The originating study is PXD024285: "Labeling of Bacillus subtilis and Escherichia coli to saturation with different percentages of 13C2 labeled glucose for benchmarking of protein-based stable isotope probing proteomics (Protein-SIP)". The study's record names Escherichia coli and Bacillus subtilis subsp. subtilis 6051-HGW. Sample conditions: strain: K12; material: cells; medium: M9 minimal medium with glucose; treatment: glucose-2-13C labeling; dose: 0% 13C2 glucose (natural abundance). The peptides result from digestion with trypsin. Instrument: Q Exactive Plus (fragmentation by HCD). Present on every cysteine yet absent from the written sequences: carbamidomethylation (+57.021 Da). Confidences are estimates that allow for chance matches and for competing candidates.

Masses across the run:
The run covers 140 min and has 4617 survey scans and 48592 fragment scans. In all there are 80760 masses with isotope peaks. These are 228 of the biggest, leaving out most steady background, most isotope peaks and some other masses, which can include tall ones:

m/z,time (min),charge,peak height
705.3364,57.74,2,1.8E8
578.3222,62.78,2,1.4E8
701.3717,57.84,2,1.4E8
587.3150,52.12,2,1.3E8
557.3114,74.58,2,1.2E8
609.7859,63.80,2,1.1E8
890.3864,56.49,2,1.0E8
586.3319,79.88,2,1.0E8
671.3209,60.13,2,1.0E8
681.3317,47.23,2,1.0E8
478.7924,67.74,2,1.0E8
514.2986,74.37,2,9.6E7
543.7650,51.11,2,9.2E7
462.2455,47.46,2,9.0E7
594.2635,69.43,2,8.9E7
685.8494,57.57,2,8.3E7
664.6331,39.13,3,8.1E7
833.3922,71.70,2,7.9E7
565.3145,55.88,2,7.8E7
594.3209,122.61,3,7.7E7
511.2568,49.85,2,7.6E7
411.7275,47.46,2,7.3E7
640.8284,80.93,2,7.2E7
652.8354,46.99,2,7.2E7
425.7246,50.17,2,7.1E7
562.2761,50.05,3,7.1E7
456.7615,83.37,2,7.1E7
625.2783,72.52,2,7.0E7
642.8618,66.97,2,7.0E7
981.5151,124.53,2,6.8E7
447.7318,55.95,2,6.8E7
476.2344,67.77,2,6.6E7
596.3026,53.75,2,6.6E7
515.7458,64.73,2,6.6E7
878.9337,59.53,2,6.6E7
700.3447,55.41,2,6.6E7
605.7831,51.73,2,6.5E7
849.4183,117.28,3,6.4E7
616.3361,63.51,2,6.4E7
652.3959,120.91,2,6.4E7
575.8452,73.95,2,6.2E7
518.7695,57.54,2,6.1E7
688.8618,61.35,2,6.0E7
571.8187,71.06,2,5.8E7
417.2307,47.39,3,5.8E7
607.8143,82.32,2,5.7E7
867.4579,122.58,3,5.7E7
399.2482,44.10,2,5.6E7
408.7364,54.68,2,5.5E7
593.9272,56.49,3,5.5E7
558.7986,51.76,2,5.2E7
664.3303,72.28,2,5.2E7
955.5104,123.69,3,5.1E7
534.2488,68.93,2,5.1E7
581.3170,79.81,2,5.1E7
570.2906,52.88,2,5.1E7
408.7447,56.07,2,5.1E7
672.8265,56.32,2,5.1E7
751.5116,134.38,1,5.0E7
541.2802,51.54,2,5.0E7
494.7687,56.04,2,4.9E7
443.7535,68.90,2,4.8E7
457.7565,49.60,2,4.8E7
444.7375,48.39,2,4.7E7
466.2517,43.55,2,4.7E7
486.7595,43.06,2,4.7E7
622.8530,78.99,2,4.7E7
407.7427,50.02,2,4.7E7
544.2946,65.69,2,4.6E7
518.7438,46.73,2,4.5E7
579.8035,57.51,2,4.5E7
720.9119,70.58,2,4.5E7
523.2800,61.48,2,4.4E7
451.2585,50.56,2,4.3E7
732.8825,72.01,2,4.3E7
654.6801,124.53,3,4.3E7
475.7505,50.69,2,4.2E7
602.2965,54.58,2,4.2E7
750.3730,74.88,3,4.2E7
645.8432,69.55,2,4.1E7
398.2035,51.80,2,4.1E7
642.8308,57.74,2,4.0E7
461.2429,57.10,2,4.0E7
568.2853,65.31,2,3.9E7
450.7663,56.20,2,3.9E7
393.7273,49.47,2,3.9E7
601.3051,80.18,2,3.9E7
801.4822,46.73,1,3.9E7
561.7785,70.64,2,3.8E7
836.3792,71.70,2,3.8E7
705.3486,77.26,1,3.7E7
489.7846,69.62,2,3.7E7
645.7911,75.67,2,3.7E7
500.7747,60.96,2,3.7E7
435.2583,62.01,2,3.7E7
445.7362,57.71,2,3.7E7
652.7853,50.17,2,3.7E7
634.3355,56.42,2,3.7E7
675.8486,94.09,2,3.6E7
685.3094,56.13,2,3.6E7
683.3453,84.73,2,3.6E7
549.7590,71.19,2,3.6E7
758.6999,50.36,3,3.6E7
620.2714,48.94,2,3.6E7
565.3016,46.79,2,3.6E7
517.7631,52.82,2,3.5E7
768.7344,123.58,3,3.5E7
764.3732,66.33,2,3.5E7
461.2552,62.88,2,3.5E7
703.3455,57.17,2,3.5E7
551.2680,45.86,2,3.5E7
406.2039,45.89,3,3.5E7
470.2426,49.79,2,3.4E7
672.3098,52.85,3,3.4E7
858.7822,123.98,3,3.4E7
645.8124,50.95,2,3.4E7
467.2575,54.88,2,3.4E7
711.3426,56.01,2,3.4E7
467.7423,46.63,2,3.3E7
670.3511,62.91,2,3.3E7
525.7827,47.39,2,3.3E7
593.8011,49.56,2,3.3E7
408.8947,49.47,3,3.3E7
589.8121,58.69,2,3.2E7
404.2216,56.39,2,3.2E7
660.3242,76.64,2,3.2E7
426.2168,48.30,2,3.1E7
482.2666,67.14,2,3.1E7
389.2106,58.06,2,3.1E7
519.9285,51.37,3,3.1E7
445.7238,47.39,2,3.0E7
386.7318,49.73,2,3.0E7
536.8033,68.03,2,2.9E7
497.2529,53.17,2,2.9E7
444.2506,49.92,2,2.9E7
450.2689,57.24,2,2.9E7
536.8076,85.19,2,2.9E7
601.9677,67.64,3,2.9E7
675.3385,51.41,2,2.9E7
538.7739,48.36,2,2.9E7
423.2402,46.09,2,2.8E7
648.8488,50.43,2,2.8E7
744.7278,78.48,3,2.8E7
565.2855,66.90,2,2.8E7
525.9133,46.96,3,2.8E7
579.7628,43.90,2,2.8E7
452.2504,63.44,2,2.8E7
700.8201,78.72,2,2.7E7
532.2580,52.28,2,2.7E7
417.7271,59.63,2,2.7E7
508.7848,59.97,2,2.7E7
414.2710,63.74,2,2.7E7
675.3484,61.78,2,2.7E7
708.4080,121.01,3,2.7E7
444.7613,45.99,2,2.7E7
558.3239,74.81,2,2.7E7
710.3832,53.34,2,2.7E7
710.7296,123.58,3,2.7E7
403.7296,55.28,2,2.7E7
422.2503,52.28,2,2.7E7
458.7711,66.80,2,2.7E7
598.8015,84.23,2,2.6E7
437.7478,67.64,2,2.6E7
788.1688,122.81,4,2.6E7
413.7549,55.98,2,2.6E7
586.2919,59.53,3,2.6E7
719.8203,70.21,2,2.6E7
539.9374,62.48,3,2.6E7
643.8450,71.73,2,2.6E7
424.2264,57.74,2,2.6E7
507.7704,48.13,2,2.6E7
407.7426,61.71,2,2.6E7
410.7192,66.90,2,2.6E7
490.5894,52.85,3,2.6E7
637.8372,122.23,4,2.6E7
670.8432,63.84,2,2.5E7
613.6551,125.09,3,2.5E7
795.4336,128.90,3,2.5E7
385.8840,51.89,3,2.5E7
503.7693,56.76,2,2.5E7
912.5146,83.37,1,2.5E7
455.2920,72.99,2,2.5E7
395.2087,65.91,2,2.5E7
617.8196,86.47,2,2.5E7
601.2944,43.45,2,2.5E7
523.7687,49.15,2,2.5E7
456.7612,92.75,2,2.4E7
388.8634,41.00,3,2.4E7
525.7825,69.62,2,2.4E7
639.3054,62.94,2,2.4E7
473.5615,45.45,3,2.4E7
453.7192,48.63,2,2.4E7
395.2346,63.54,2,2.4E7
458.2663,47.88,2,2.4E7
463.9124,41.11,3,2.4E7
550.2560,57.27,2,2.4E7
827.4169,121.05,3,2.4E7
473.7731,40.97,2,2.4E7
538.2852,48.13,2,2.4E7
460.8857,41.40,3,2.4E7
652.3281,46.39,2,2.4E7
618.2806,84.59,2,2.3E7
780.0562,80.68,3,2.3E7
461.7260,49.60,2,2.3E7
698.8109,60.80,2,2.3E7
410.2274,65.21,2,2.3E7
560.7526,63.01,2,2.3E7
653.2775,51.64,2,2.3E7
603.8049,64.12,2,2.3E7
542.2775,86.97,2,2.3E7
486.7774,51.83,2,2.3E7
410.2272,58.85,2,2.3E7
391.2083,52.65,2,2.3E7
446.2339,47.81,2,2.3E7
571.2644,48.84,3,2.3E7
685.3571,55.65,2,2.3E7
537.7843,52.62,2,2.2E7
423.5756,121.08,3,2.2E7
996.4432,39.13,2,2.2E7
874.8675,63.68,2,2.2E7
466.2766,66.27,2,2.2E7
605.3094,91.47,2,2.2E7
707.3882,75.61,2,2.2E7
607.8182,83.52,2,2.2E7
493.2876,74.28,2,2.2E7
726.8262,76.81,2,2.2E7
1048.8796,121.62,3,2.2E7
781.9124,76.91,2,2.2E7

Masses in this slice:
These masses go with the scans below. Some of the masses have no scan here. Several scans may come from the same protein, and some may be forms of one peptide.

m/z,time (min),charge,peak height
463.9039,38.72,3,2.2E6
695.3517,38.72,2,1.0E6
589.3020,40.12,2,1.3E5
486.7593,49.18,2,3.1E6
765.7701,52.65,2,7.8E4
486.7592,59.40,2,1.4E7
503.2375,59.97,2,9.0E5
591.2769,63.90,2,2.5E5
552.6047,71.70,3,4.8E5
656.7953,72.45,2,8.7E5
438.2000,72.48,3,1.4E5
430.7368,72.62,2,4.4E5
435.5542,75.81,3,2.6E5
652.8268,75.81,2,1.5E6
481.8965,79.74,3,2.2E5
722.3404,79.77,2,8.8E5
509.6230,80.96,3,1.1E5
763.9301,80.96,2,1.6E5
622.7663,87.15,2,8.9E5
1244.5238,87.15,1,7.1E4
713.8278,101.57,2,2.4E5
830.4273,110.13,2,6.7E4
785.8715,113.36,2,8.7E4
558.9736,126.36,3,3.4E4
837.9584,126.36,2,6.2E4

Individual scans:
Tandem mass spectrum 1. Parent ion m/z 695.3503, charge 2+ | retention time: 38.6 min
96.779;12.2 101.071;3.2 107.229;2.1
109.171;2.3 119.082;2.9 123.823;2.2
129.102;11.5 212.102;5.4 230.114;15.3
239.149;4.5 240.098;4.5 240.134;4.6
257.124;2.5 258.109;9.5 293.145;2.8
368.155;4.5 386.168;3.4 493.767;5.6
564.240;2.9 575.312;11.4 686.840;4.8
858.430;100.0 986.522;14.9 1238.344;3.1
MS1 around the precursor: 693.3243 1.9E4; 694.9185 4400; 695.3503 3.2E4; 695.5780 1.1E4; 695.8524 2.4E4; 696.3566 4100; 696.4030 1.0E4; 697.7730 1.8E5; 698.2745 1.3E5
Rank 1: SSTQKPADVTAER (probable, 90%)
From: Protein TrbI (trbI, P18006)
Fragment annotation: 101.071 -> imm. Q; 212.102 -> int TQ-H2O; 230.114 -> int TQ; 258.109 -> b3-H2O; 386.168 -> b4-H2O; 493.767 -> y9++; 575.312 -> y5; 686.840 -> prec-NH3++; 858.430 -> y8; 986.522 -> y9

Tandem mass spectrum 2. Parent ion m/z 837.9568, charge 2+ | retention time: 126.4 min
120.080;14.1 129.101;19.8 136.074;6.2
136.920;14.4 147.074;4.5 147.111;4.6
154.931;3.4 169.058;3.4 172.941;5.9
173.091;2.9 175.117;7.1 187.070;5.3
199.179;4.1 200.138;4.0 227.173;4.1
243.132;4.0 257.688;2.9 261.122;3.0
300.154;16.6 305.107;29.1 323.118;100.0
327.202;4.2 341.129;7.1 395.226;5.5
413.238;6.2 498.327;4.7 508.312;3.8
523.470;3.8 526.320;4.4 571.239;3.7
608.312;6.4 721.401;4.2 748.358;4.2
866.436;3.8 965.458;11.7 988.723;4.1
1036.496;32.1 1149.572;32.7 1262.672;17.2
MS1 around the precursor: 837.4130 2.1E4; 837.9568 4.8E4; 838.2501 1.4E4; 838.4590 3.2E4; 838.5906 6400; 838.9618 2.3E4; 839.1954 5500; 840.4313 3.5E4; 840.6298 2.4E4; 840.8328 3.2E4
Rank 1: EGILLIADEIATGFGR (secure, 99%)
From: Adenosylmethionine-8-amino-7-oxononanoate aminotransferase (bioA, P12995)
Fragment annotation: 120.080 -> imm. F; 169.058 -> b2-H2O; 173.091 -> int AT; 175.117 -> y1; 187.070 -> b2; 199.179 -> int IL-CO; 227.173 -> int IL; 243.132 -> int EI; 300.154 -> b3; 395.226 -> b4-H2O; 413.238 -> b4; 498.327 -> a5; 508.312 -> b5-H2O; 526.320 -> b5; 608.312 -> y6; 721.401 -> y7; 965.458 -> y9; 1036.496 -> y10; 1149.572 -> y11; 1262.672 -> y12

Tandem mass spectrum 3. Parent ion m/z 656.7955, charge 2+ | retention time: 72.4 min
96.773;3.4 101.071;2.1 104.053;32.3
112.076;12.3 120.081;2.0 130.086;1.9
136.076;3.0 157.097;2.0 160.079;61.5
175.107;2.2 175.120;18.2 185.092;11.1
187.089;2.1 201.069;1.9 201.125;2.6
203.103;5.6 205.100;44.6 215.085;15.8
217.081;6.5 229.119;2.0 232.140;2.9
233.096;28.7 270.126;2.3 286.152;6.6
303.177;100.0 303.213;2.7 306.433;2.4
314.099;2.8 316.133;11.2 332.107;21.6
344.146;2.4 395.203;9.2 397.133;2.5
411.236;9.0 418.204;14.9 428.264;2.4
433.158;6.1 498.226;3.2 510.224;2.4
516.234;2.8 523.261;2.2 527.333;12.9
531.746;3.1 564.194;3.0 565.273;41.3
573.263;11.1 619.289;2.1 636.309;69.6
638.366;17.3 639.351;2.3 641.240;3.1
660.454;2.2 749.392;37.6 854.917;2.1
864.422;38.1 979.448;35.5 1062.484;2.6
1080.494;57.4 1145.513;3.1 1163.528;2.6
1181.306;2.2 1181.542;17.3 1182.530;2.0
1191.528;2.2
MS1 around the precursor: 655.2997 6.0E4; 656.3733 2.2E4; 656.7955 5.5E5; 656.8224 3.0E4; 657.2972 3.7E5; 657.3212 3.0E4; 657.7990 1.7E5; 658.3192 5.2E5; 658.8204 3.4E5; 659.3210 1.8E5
Rank 1: MTTDDLAFDQR (secure, 99%)
From: Adenosylmethionine-8-amino-7-oxononanoate aminotransferase (bioA, P12995)
Fragment annotation: 101.071 -> imm. Q; 104.053 -> imm. M; 120.081 -> imm. F; 175.107 -> int TT-CO; 175.120 -> y1; 185.092 -> int TT-H2O; 201.125 -> int DL-CO; 203.103 -> int TT; 205.100 -> a2; 215.085 -> b2-H2O; 217.081 -> int TD; 229.119 -> int DL; 233.096 -> b2; 286.152 -> y2-NH3; 303.177 -> y2; 314.099 -> int TDD-H2O; 316.133 -> b3-H2O; 332.107 -> int TDD; 344.146 -> int DDL; 418.204 -> y3; 433.158 -> int TTDD; 531.746 -> y9-H2O++; 564.194 -> b5; 565.273 -> y4; 619.289 -> y5-NH3; 636.309 -> y5; 749.392 -> y6; 864.422 -> y7; 979.448 -> y8; 1062.484 -> y9-H2O; 1080.494 -> y9; 1163.528 -> y10-H2O; 1181.542 -> y10

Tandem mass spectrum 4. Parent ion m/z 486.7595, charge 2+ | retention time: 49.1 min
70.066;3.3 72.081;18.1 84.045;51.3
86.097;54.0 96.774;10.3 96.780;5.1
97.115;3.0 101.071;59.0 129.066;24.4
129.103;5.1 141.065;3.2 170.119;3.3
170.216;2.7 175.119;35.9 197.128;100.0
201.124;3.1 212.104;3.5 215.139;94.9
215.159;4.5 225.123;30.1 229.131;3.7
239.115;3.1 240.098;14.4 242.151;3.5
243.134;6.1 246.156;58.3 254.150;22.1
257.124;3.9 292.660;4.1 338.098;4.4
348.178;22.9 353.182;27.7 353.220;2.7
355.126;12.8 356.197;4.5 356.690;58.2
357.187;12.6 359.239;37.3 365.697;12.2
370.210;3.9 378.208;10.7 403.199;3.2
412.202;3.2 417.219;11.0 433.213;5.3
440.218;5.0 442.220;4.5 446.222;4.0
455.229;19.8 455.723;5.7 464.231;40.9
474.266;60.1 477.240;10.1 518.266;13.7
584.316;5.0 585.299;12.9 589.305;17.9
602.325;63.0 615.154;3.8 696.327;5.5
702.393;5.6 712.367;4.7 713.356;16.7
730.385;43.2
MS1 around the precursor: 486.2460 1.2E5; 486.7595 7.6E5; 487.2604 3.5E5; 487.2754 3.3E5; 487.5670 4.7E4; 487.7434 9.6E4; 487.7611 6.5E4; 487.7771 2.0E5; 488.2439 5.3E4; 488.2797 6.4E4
Rank 1: EIQQDIAR (secure, 99%)
From: Protein TrbI (trbI, P18006)
Fragment annotation: 84.045 -> imm. E-H2O; 86.097 -> imm. L/I; 101.071 -> imm. Q; 175.119 -> y1; 215.139 -> a2; 225.123 -> b2-H2O; 229.131 -> y2-NH3; 242.151 -> int IQ; 243.134 -> b2; 246.156 -> y2; 257.124 -> int QQ; 292.660 -> y5-H2O++; 353.182 -> b3-H2O; 356.690 -> y6-H2O++; 359.239 -> y3; 365.697 -> y6++; 370.210 -> int IQQ; 474.266 -> y4; 584.316 -> y5-H2O; 585.299 -> y5-NH3; 602.325 -> y5; 712.367 -> y6-H2O; 713.356 -> y6-NH3; 730.385 -> y6
Further peaks fit a co-eluting peptide: ATVLATGGAGR (2+, m/z 487.28): 417.219 -> y5; 518.266 -> y6; 589.305 -> y7; 702.393 -> y8

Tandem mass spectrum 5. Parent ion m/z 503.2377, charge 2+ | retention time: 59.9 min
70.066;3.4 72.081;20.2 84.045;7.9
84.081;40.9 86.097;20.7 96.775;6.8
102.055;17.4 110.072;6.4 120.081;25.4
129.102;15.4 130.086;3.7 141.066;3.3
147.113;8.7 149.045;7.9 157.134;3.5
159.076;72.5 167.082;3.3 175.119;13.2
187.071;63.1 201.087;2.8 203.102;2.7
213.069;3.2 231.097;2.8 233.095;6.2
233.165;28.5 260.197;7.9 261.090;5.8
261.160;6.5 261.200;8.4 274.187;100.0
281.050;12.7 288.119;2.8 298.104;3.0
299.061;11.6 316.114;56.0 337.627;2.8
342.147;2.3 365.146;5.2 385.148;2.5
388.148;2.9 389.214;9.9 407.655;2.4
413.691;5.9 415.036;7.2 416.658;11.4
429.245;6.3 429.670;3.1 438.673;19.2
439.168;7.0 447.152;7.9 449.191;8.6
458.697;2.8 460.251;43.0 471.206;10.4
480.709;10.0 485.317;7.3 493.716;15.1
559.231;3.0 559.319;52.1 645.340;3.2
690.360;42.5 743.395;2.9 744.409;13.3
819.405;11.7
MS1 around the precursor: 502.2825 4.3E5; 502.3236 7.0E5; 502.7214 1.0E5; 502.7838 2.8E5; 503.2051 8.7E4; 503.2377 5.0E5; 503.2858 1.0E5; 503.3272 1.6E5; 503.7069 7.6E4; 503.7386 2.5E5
Rank 1: DAEMVADVR (secure, 99%)
From: Adenosylmethionine-8-amino-7-oxononanoate aminotransferase (bioA, P12995)
Fragment annotation: 72.081 -> imm. V; 84.045 -> imm. E-H2O; 102.055 -> imm. E; 159.076 -> a2; 175.119 -> y1; 187.071 -> b2; 201.087 -> int AE; 233.095 -> int EM-CO; 261.090 -> int EM; 274.187 -> y2; 288.119 -> a3; 298.104 -> b3-H2O; 316.114 -> b3; 389.214 -> y3; 447.152 -> b4; 460.251 -> y4; 559.319 -> y5; 690.360 -> y6; 819.405 -> y7

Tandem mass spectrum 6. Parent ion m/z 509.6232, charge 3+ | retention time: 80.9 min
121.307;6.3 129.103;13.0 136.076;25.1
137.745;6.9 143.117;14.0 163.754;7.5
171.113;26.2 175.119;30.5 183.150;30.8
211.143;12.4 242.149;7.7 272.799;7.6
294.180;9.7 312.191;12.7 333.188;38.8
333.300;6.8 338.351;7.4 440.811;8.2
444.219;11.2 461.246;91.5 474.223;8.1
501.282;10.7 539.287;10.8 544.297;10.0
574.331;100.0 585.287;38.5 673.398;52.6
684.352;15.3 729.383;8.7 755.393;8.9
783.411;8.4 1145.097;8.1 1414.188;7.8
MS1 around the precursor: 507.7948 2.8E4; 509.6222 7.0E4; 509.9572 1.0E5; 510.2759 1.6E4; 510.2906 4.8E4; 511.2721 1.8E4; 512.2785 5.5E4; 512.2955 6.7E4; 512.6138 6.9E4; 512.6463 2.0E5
Rank 1: VAPITTGDVVLQSAR (secure, 99%)
From: Lipoprotein-releasing system transmembrane protein LolC (lolC, P0ADC5)
Fragment annotation: 143.117 -> a2; 171.113 -> b2; 175.119 -> y1; 183.150 -> int PI-CO; 211.143 -> int PI; 242.149 -> int LQ; 294.180 -> int PIT-H2O; 312.191 -> int PIT; 333.188 -> y3; 444.219 -> y4-NH3; 461.246 -> y4; 574.331 -> y5; 585.287 -> int PITTGD; 673.398 -> y6; 755.393 -> b8

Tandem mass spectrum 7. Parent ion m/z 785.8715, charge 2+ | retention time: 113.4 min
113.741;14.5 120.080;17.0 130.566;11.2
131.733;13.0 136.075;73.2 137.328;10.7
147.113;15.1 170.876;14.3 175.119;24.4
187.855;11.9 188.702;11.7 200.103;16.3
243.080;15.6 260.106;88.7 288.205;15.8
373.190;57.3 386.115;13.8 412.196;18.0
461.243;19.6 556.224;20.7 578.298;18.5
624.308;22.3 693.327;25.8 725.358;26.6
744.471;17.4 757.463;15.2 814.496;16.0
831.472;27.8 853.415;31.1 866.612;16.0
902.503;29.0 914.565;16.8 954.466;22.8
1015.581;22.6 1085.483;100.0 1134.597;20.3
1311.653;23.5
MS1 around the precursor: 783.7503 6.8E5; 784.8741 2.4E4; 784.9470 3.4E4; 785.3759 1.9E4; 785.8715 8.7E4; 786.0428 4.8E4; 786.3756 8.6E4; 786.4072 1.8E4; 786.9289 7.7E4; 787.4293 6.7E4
Rank 1: MQLIGGTWYGGEMK (favoured, 75%)
From: Phosphoenolpyruvate carboxykinase (ATP) (pckA, Q8X733), if the peptide is right
Fragment annotation: 136.075 -> imm. Y; 147.113 -> y1; 243.080 -> b2-NH3; 260.106 -> b2; 373.190 -> b3

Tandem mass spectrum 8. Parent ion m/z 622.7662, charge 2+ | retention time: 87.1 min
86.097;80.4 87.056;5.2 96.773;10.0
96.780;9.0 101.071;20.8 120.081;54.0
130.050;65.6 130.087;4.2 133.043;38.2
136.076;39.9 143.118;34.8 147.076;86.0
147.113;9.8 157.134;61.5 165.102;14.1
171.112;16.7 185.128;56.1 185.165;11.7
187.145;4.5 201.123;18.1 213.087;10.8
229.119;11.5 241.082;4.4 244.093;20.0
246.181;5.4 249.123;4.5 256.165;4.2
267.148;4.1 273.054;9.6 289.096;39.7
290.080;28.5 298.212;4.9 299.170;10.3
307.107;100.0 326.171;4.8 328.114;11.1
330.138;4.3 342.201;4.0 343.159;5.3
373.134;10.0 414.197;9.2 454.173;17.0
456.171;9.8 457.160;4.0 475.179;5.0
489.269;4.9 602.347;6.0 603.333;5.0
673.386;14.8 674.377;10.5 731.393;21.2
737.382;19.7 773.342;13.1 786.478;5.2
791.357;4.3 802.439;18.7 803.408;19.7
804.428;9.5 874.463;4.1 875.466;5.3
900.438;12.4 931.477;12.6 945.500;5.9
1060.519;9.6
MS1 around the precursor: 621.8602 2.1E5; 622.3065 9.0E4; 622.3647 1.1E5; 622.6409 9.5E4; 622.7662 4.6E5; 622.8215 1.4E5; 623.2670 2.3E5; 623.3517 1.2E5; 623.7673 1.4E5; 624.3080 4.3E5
Rank 1: AVQDETFFCQ (secure, 99%)
From: Adenosylmethionine-8-amino-7-oxononanoate aminotransferase (bioA, P12995)
Fragment annotation: 101.071 -> imm. Q; 120.081 -> imm. F; 130.050 -> y1-NH3; 133.043 -> imm. C(cam); 143.118 -> a2; 147.076 -> y1; 171.112 -> b2; 289.096 -> y2-H2O; 290.080 -> y2-NH3; 299.170 -> b3; 307.107 -> y2; 343.159 -> int VQD; 373.134 -> int QDE; 414.197 -> b4; 454.173 -> y3; 773.342 -> b7-H2O; 791.357 -> b7

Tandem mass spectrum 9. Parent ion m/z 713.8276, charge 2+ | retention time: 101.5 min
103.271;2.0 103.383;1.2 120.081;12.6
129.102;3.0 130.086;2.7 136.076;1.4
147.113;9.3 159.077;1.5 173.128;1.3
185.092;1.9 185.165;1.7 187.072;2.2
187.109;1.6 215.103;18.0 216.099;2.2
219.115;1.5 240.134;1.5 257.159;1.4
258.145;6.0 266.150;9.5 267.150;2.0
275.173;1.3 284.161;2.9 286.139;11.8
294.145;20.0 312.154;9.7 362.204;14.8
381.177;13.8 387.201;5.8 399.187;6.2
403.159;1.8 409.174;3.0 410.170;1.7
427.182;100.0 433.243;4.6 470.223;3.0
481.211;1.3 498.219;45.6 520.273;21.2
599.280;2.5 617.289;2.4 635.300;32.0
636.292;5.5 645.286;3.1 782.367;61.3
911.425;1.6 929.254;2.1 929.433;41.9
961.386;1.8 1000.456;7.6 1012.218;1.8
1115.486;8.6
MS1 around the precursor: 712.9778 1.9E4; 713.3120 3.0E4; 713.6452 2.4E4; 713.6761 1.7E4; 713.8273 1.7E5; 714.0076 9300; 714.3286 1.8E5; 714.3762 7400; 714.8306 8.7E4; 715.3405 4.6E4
Rank 1: [-17.0265]-QTVDAFFDSASQK (secure, 99%)
From: Protein TrbI (trbI, P18006)
Fragment annotation: 120.081 -> imm. F; 129.102 -> y1-H2O; 130.086 -> y1-NH3; 147.113 -> y1; 159.077 -> int SA; 185.092 -> a2; 187.072 -> int DA; 187.109 -> int VD-CO; 215.103 -> int VD; 216.099 -> int SQ; 219.115 -> int AF; 257.159 -> y2-H2O; 258.145 -> y2-NH3; 275.173 -> y2; 284.161 -> a3; 286.139 -> int VDA; 294.145 -> b3-H2O; 312.154 -> b3; 362.204 -> y3; 399.187 -> a4; 409.174 -> b4-H2O; 410.170 -> int FFD; 427.182 -> b4; 433.243 -> y4; 470.223 -> a5; 481.211 -> int DAFF; 498.219 -> b5; 520.273 -> y5; 599.280 -> y11-NH3++; 617.289 -> y6-H2O; 635.300 -> y6; 645.286 -> b6; 782.367 -> y7; 911.425 -> y8-H2O; 929.433 -> y8; 1115.486 -> y10

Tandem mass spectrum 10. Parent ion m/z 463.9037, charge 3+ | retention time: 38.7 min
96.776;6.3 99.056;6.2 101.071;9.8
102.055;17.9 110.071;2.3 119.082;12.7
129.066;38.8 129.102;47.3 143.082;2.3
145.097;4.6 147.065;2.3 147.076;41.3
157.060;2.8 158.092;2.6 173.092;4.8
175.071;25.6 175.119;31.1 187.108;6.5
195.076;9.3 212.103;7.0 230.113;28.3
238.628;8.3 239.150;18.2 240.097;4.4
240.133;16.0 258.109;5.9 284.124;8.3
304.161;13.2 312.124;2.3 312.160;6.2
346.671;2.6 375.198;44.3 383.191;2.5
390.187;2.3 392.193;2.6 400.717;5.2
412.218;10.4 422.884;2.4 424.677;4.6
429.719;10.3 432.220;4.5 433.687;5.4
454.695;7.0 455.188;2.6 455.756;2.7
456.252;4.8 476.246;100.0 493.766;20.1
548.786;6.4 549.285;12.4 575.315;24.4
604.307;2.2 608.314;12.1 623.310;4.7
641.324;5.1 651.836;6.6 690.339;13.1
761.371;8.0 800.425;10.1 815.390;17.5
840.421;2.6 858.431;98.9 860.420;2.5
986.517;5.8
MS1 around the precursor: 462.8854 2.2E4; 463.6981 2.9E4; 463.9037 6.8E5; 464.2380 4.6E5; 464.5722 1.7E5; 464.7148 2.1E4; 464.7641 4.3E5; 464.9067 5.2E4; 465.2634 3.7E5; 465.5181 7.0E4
The same neutral mass as scan 1, at another charge and at about the same time. Recurring here: that scan's y5, y8, y9 and y9++.
Rank 1: SSTQKPADVTAER (secure, 99%)
From: Protein TrbI (trbI, P18006)
Fragment annotation: 101.071 -> imm. Q; 102.055 -> imm. E; 145.097 -> int TA-CO; 147.076 -> a2; 157.060 -> b2-H2O; 158.092 -> y1-NH3; 173.092 -> int TA; 175.071 -> b2; 175.119 -> y1; 230.113 -> y4-NH3++; 238.628 -> y4++; 258.109 -> b3-H2O; 284.124 -> int PAD; 304.161 -> y2; 375.198 -> y3; 383.191 -> int PADV; 412.218 -> int KPAD; 429.719 -> y8++; 476.246 -> y4; 493.766 -> y9++; 548.786 -> y10-H2O++; 549.285 -> y10-NH3++; 575.315 -> y5; 608.314 -> y11++; 651.836 -> y12++; 690.339 -> y6; 761.371 -> y7; 815.390 -> b8; 840.421 -> y8-H2O; 858.431 -> y8; 986.517 -> y9

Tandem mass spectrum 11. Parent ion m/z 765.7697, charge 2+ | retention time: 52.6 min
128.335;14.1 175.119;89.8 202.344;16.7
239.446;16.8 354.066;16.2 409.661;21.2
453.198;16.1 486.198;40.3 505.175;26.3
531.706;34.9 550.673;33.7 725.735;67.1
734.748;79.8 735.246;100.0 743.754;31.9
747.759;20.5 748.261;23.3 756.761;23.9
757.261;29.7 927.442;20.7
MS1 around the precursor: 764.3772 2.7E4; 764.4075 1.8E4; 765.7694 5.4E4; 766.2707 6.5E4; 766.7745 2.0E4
Rank 1: unknown

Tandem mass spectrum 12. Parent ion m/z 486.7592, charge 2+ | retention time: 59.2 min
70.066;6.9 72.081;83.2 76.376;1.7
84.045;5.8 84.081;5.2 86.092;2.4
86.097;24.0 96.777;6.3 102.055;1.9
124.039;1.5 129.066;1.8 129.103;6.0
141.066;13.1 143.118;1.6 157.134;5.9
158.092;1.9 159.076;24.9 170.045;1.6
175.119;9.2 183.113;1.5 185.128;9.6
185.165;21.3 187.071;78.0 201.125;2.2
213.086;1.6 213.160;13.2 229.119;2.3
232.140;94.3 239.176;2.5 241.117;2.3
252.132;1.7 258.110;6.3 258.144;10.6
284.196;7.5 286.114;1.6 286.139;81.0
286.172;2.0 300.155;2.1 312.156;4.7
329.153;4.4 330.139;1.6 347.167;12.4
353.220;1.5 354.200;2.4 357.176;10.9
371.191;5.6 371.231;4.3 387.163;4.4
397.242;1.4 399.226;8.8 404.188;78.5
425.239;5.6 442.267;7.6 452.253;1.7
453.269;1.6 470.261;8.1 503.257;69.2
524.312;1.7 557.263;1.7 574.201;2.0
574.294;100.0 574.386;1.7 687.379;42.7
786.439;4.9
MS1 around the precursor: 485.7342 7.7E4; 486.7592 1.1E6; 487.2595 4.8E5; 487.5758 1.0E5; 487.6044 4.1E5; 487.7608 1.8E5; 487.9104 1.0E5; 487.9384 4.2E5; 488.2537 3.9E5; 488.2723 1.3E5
Rank 1: DAVLTSPNR (favoured, 70%)
Fragment annotation: 70.066 -> imm. P; 72.081 -> imm. V; 86.097 -> imm. L/I; 158.092 -> y1-NH3; 159.076 -> a2; 175.119 -> y1; 185.165 -> int VL-CO; 187.071 -> b2; 213.160 -> int VL; 258.144 -> a3; 284.196 -> int AVL; 286.139 -> b3; 371.231 -> a4; 399.226 -> b4; 557.263 -> y5-NH3; 574.294 -> y5; 687.379 -> y6; 786.439 -> y7

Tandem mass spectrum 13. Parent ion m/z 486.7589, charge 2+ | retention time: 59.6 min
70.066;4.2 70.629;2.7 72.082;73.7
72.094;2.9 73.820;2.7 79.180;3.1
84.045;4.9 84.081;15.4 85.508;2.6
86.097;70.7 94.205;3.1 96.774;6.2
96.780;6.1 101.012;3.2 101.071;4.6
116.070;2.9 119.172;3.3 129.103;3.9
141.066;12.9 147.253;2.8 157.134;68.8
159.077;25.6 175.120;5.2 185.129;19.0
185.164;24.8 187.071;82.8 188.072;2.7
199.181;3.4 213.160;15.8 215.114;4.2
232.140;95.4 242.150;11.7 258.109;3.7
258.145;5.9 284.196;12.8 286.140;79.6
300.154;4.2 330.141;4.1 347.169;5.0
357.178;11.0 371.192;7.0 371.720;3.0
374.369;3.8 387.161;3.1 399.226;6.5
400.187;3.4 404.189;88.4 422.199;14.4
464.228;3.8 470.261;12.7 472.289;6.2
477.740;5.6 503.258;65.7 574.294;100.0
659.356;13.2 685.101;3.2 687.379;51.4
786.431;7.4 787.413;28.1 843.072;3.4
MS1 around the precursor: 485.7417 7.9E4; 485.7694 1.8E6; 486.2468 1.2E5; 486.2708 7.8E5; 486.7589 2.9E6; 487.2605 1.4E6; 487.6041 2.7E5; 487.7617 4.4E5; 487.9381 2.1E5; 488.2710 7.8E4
Rank 1: DAVLTSPNR (uncertain, 55%); or DAVTLSPNR (outside chance, 15%)
The order of two neighbouring residues is in doubt.
Fragment annotation (top candidate): 70.066 -> imm. P; 72.082 -> imm. V; 86.097 -> imm. L/I; 159.077 -> a2; 175.120 -> y1; 185.164 -> int VL-CO; 187.071 -> b2; 188.072 -> b2 M+1; 213.160 -> int VL; 258.145 -> a3; 284.196 -> int AVL; 286.140 -> b3; 399.226 -> b4; 574.294 -> y5; 687.379 -> y6

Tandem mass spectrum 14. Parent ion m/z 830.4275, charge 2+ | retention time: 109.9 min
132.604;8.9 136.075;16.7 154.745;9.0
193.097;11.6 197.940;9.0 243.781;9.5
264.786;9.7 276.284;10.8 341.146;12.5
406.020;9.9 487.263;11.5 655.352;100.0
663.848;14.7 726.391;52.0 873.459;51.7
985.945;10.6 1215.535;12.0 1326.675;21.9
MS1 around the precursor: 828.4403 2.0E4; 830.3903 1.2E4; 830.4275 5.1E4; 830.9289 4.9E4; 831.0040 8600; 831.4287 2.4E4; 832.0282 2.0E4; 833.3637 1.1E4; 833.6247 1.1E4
Rank 1: GYLPENLFAPAPQSR (probable, 90%)
From: Adenosylmethionine-8-amino-7-oxononanoate aminotransferase (bioA, P12995)
Fragment annotation: 136.075 -> imm. Y; 193.097 -> a2; 341.146 -> int PEN; 487.263 -> y4; 655.352 -> y6; 663.848 -> y12++; 726.391 -> y7; 873.459 -> y8; 1326.675 -> y12

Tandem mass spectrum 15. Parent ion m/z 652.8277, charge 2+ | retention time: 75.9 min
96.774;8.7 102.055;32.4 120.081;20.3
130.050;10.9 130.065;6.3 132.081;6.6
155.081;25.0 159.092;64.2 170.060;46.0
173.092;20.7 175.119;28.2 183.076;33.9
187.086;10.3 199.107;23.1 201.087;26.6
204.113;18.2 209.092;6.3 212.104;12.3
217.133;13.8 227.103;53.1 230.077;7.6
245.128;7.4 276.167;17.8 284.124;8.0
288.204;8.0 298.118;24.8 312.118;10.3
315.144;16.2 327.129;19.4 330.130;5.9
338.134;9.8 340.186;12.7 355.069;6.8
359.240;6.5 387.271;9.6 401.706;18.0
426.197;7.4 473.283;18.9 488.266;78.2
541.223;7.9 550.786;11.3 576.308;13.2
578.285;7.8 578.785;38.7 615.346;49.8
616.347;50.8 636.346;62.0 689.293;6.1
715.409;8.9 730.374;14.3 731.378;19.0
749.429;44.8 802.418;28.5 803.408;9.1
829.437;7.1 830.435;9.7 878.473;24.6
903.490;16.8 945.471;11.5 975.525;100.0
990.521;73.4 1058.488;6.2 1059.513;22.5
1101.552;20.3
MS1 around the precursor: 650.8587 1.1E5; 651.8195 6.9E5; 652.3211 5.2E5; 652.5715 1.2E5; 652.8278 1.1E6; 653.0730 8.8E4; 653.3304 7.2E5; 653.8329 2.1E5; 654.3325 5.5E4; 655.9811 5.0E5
Rank 1: EAEPEIYNAIR (secure, 99%)
From: Phosphoenolpyruvate carboxykinase (ATP) (pckA, Q8X733)
Fragment annotation: 102.055 -> a1; 173.092 -> a2; 175.119 -> y1; 183.076 -> b2-H2O; 201.087 -> b2; 288.204 -> y2; 312.118 -> b3-H2O; 330.130 -> b3; 340.186 -> int PEI; 359.240 -> y3; 473.283 -> y4; 488.266 -> y8++; 636.346 -> y5; 749.429 -> y6; 878.473 -> y7; 975.525 -> y8

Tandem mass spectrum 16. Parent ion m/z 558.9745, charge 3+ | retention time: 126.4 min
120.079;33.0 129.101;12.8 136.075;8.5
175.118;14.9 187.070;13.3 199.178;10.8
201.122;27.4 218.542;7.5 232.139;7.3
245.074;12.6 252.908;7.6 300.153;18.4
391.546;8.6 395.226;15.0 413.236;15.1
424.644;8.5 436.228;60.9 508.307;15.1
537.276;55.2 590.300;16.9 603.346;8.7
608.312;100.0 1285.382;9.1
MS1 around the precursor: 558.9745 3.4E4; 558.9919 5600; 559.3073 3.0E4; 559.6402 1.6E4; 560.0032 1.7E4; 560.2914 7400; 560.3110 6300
Same neutral mass as scan 2, in a different charge state and at about the same time. The peaks in common include scan 2's b2, b3, b4, y1 and y6.
Rank 1: EGILLIADEIATGFGR (secure, 99%)
From: Adenosylmethionine-8-amino-7-oxononanoate aminotransferase (bioA, P12995)
Fragment annotation: 120.079 -> imm. F; 175.118 -> y1; 187.070 -> b2; 232.139 -> y2; 245.074 -> int DE; 300.153 -> b3; 395.226 -> b4-H2O; 413.236 -> b4; 436.228 -> y4; 508.307 -> b5-H2O; 537.276 -> y5; 590.300 -> y6-H2O; 608.312 -> y6

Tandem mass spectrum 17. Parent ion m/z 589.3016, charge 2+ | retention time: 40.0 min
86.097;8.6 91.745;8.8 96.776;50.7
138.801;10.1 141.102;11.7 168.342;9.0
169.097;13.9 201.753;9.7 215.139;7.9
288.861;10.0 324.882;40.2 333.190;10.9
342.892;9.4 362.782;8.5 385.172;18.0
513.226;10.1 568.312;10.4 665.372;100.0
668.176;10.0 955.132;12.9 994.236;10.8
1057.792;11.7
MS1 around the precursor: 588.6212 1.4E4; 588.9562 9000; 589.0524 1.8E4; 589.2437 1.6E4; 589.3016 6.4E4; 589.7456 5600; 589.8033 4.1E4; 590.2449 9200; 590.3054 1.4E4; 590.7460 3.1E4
Rank 1: unidentified

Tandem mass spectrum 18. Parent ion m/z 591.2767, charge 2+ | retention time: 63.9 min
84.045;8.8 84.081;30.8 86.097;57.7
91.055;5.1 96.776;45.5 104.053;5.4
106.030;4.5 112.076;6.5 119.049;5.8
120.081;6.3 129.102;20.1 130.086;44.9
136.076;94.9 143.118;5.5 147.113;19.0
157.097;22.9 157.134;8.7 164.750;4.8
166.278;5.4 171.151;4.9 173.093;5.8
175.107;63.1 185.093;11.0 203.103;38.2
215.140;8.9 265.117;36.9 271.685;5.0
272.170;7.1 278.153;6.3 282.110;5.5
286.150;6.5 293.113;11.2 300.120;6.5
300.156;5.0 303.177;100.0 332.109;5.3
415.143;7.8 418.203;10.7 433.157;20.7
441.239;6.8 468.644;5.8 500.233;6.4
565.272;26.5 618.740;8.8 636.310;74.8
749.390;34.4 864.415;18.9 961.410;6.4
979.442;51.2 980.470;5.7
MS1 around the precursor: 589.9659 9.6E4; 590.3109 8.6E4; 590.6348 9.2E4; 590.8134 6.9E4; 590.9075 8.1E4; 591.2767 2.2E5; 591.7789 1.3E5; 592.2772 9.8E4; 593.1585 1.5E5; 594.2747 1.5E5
Against scan 3, the neutral mass is about 131.04 Da lighter. The peaks in common include scan 3's y2, y3, y4, y5, y6, y7 and y8. Shifted by that mass: that scan's b5 to 433.157 (b4 here).
Rank 1: TTDDLAFDQR (secure, 99%)
From: Adenosylmethionine-8-amino-7-oxononanoate aminotransferase (bioA, P12995)
Fragment annotation: 84.045 -> imm. Q-NH3; 86.097 -> imm. L/I; 120.081 -> imm. F; 175.107 -> a2; 185.093 -> b2-H2O; 203.103 -> b2; 286.150 -> y2-NH3; 300.120 -> b3-H2O; 300.156 -> int DLA; 303.177 -> y2; 332.109 -> int TDD; 415.143 -> b4-H2O; 418.203 -> y3; 433.157 -> b4; 565.272 -> y4; 636.310 -> y5; 749.390 -> y6; 864.415 -> y7; 979.442 -> y8

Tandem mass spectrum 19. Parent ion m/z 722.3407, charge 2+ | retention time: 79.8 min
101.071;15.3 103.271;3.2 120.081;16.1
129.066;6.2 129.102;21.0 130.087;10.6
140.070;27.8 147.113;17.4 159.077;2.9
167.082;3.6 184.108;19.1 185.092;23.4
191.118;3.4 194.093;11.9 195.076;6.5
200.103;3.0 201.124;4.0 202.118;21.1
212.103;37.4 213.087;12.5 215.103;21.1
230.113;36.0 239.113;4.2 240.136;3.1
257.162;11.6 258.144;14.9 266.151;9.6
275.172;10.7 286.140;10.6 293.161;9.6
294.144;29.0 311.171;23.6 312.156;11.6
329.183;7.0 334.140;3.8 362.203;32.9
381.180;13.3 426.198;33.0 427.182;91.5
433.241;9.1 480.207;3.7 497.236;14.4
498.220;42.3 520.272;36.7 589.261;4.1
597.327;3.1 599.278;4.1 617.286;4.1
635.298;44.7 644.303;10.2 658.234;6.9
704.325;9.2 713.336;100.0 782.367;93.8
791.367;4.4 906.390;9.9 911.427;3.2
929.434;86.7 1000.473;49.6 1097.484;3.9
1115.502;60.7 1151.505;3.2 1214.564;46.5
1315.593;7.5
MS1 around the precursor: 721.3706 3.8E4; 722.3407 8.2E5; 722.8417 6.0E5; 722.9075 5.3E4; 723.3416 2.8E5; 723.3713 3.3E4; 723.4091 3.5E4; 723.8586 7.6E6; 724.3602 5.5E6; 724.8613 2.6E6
Against scan 9, this peptide measures about 17.03 Da heavier. Shared peaks include that scan's y2, y3, y4, y5, y6, y7, y8 and y10. Moved by the same mass: scan 9's b3 to 329.183.
Rank 1: QTVDAFFDSASQK (secure, 99%)
From: Protein TrbI (trbI, P18006)
Fragment annotation: 101.071 -> a1; 120.081 -> imm. F; 129.102 -> y1-H2O; 130.087 -> y1-NH3; 147.113 -> y1; 159.077 -> int SA; 201.124 -> int TV; 202.118 -> a2; 212.103 -> b2-H2O; 213.087 -> b2-NH3; 215.103 -> int VD; 230.113 -> b2; 257.162 -> y2-H2O; 258.144 -> y2-NH3; 275.172 -> y2; 286.140 -> int VDA; 311.171 -> b3-H2O; 312.156 -> b3-NH3; 329.183 -> b3; 334.140 -> int DAF; 362.203 -> y3; 426.198 -> b4-H2O; 427.182 -> b4-NH3; 433.241 -> y4; 497.236 -> b5-H2O; 498.220 -> b5-NH3; 520.272 -> y5; 599.278 -> y11-NH3++; 617.286 -> y6-H2O; 635.298 -> y6; 644.303 -> b6-H2O; 713.336 -> prec-H2O++; 782.367 -> y7; 791.367 -> b7-H2O; 906.390 -> b8-H2O; 911.427 -> y8-H2O; 929.434 -> y8; 1000.473 -> y9; 1097.484 -> y10-H2O; 1115.502 -> y10; 1151.505 -> b11-H2O; 1214.564 -> y11

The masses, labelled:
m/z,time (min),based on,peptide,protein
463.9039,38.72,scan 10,SSTQKPADVTAER,trbI
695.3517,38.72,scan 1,SSTQKPADVTAER,trbI
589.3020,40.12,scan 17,unknown,-
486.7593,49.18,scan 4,EIQQDIAR,trbI
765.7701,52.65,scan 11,unknown,-
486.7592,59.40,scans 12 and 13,DAVLTSPNR (uncertain),-
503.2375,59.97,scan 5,DAEMVADVR,bioA
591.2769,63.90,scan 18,TTDDLAFDQR,bioA
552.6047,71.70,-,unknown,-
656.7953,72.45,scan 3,MTTDDLAFDQR,bioA
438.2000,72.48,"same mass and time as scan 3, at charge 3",MTTDDLAFDQR,bioA
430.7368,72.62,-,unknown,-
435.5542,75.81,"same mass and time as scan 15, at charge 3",EAEPEIYNAIR,pckA
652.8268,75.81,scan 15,EAEPEIYNAIR,pckA
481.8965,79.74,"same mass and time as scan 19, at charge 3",QTVDAFFDSASQK,trbI
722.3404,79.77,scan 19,QTVDAFFDSASQK,trbI
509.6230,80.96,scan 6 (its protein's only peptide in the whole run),VAPITTGDVVLQSAR,lolC (rests on one peptide)
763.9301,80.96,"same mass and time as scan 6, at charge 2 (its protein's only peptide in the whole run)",VAPITTGDVVLQSAR,lolC (rests on one peptide)
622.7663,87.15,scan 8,AVQDETFFCQ,bioA
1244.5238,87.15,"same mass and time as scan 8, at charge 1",AVQDETFFCQ,bioA
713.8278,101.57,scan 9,[-17.0265]-QTVDAFFDSASQK,trbI
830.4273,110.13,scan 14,GYLPENLFAPAPQSR,bioA
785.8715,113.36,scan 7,MQLIGGTWYGGEMK (uncertain),"pckA, if the peptide is right"
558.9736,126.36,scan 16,EGILLIADEIATGFGR,bioA
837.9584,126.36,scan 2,EGILLIADEIATGFGR,bioA

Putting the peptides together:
- Scans 1, 4, 9, 10 and 19: 3 peptides of Protein TrbI (trbI, P18006). These scans cover residues 2-14, 54-66 and 115-122 of its 128 residues.
- Scans 2, 3, 5, 8, 14, 16 and 18: 6 peptides of Adenosylmethionine-8-amino-7-oxononanoate aminotransferase (bioA, P12995). These scans cover residues 1-11, 167-181, 238-253, 352-360 and 420-429 of its 429 residues.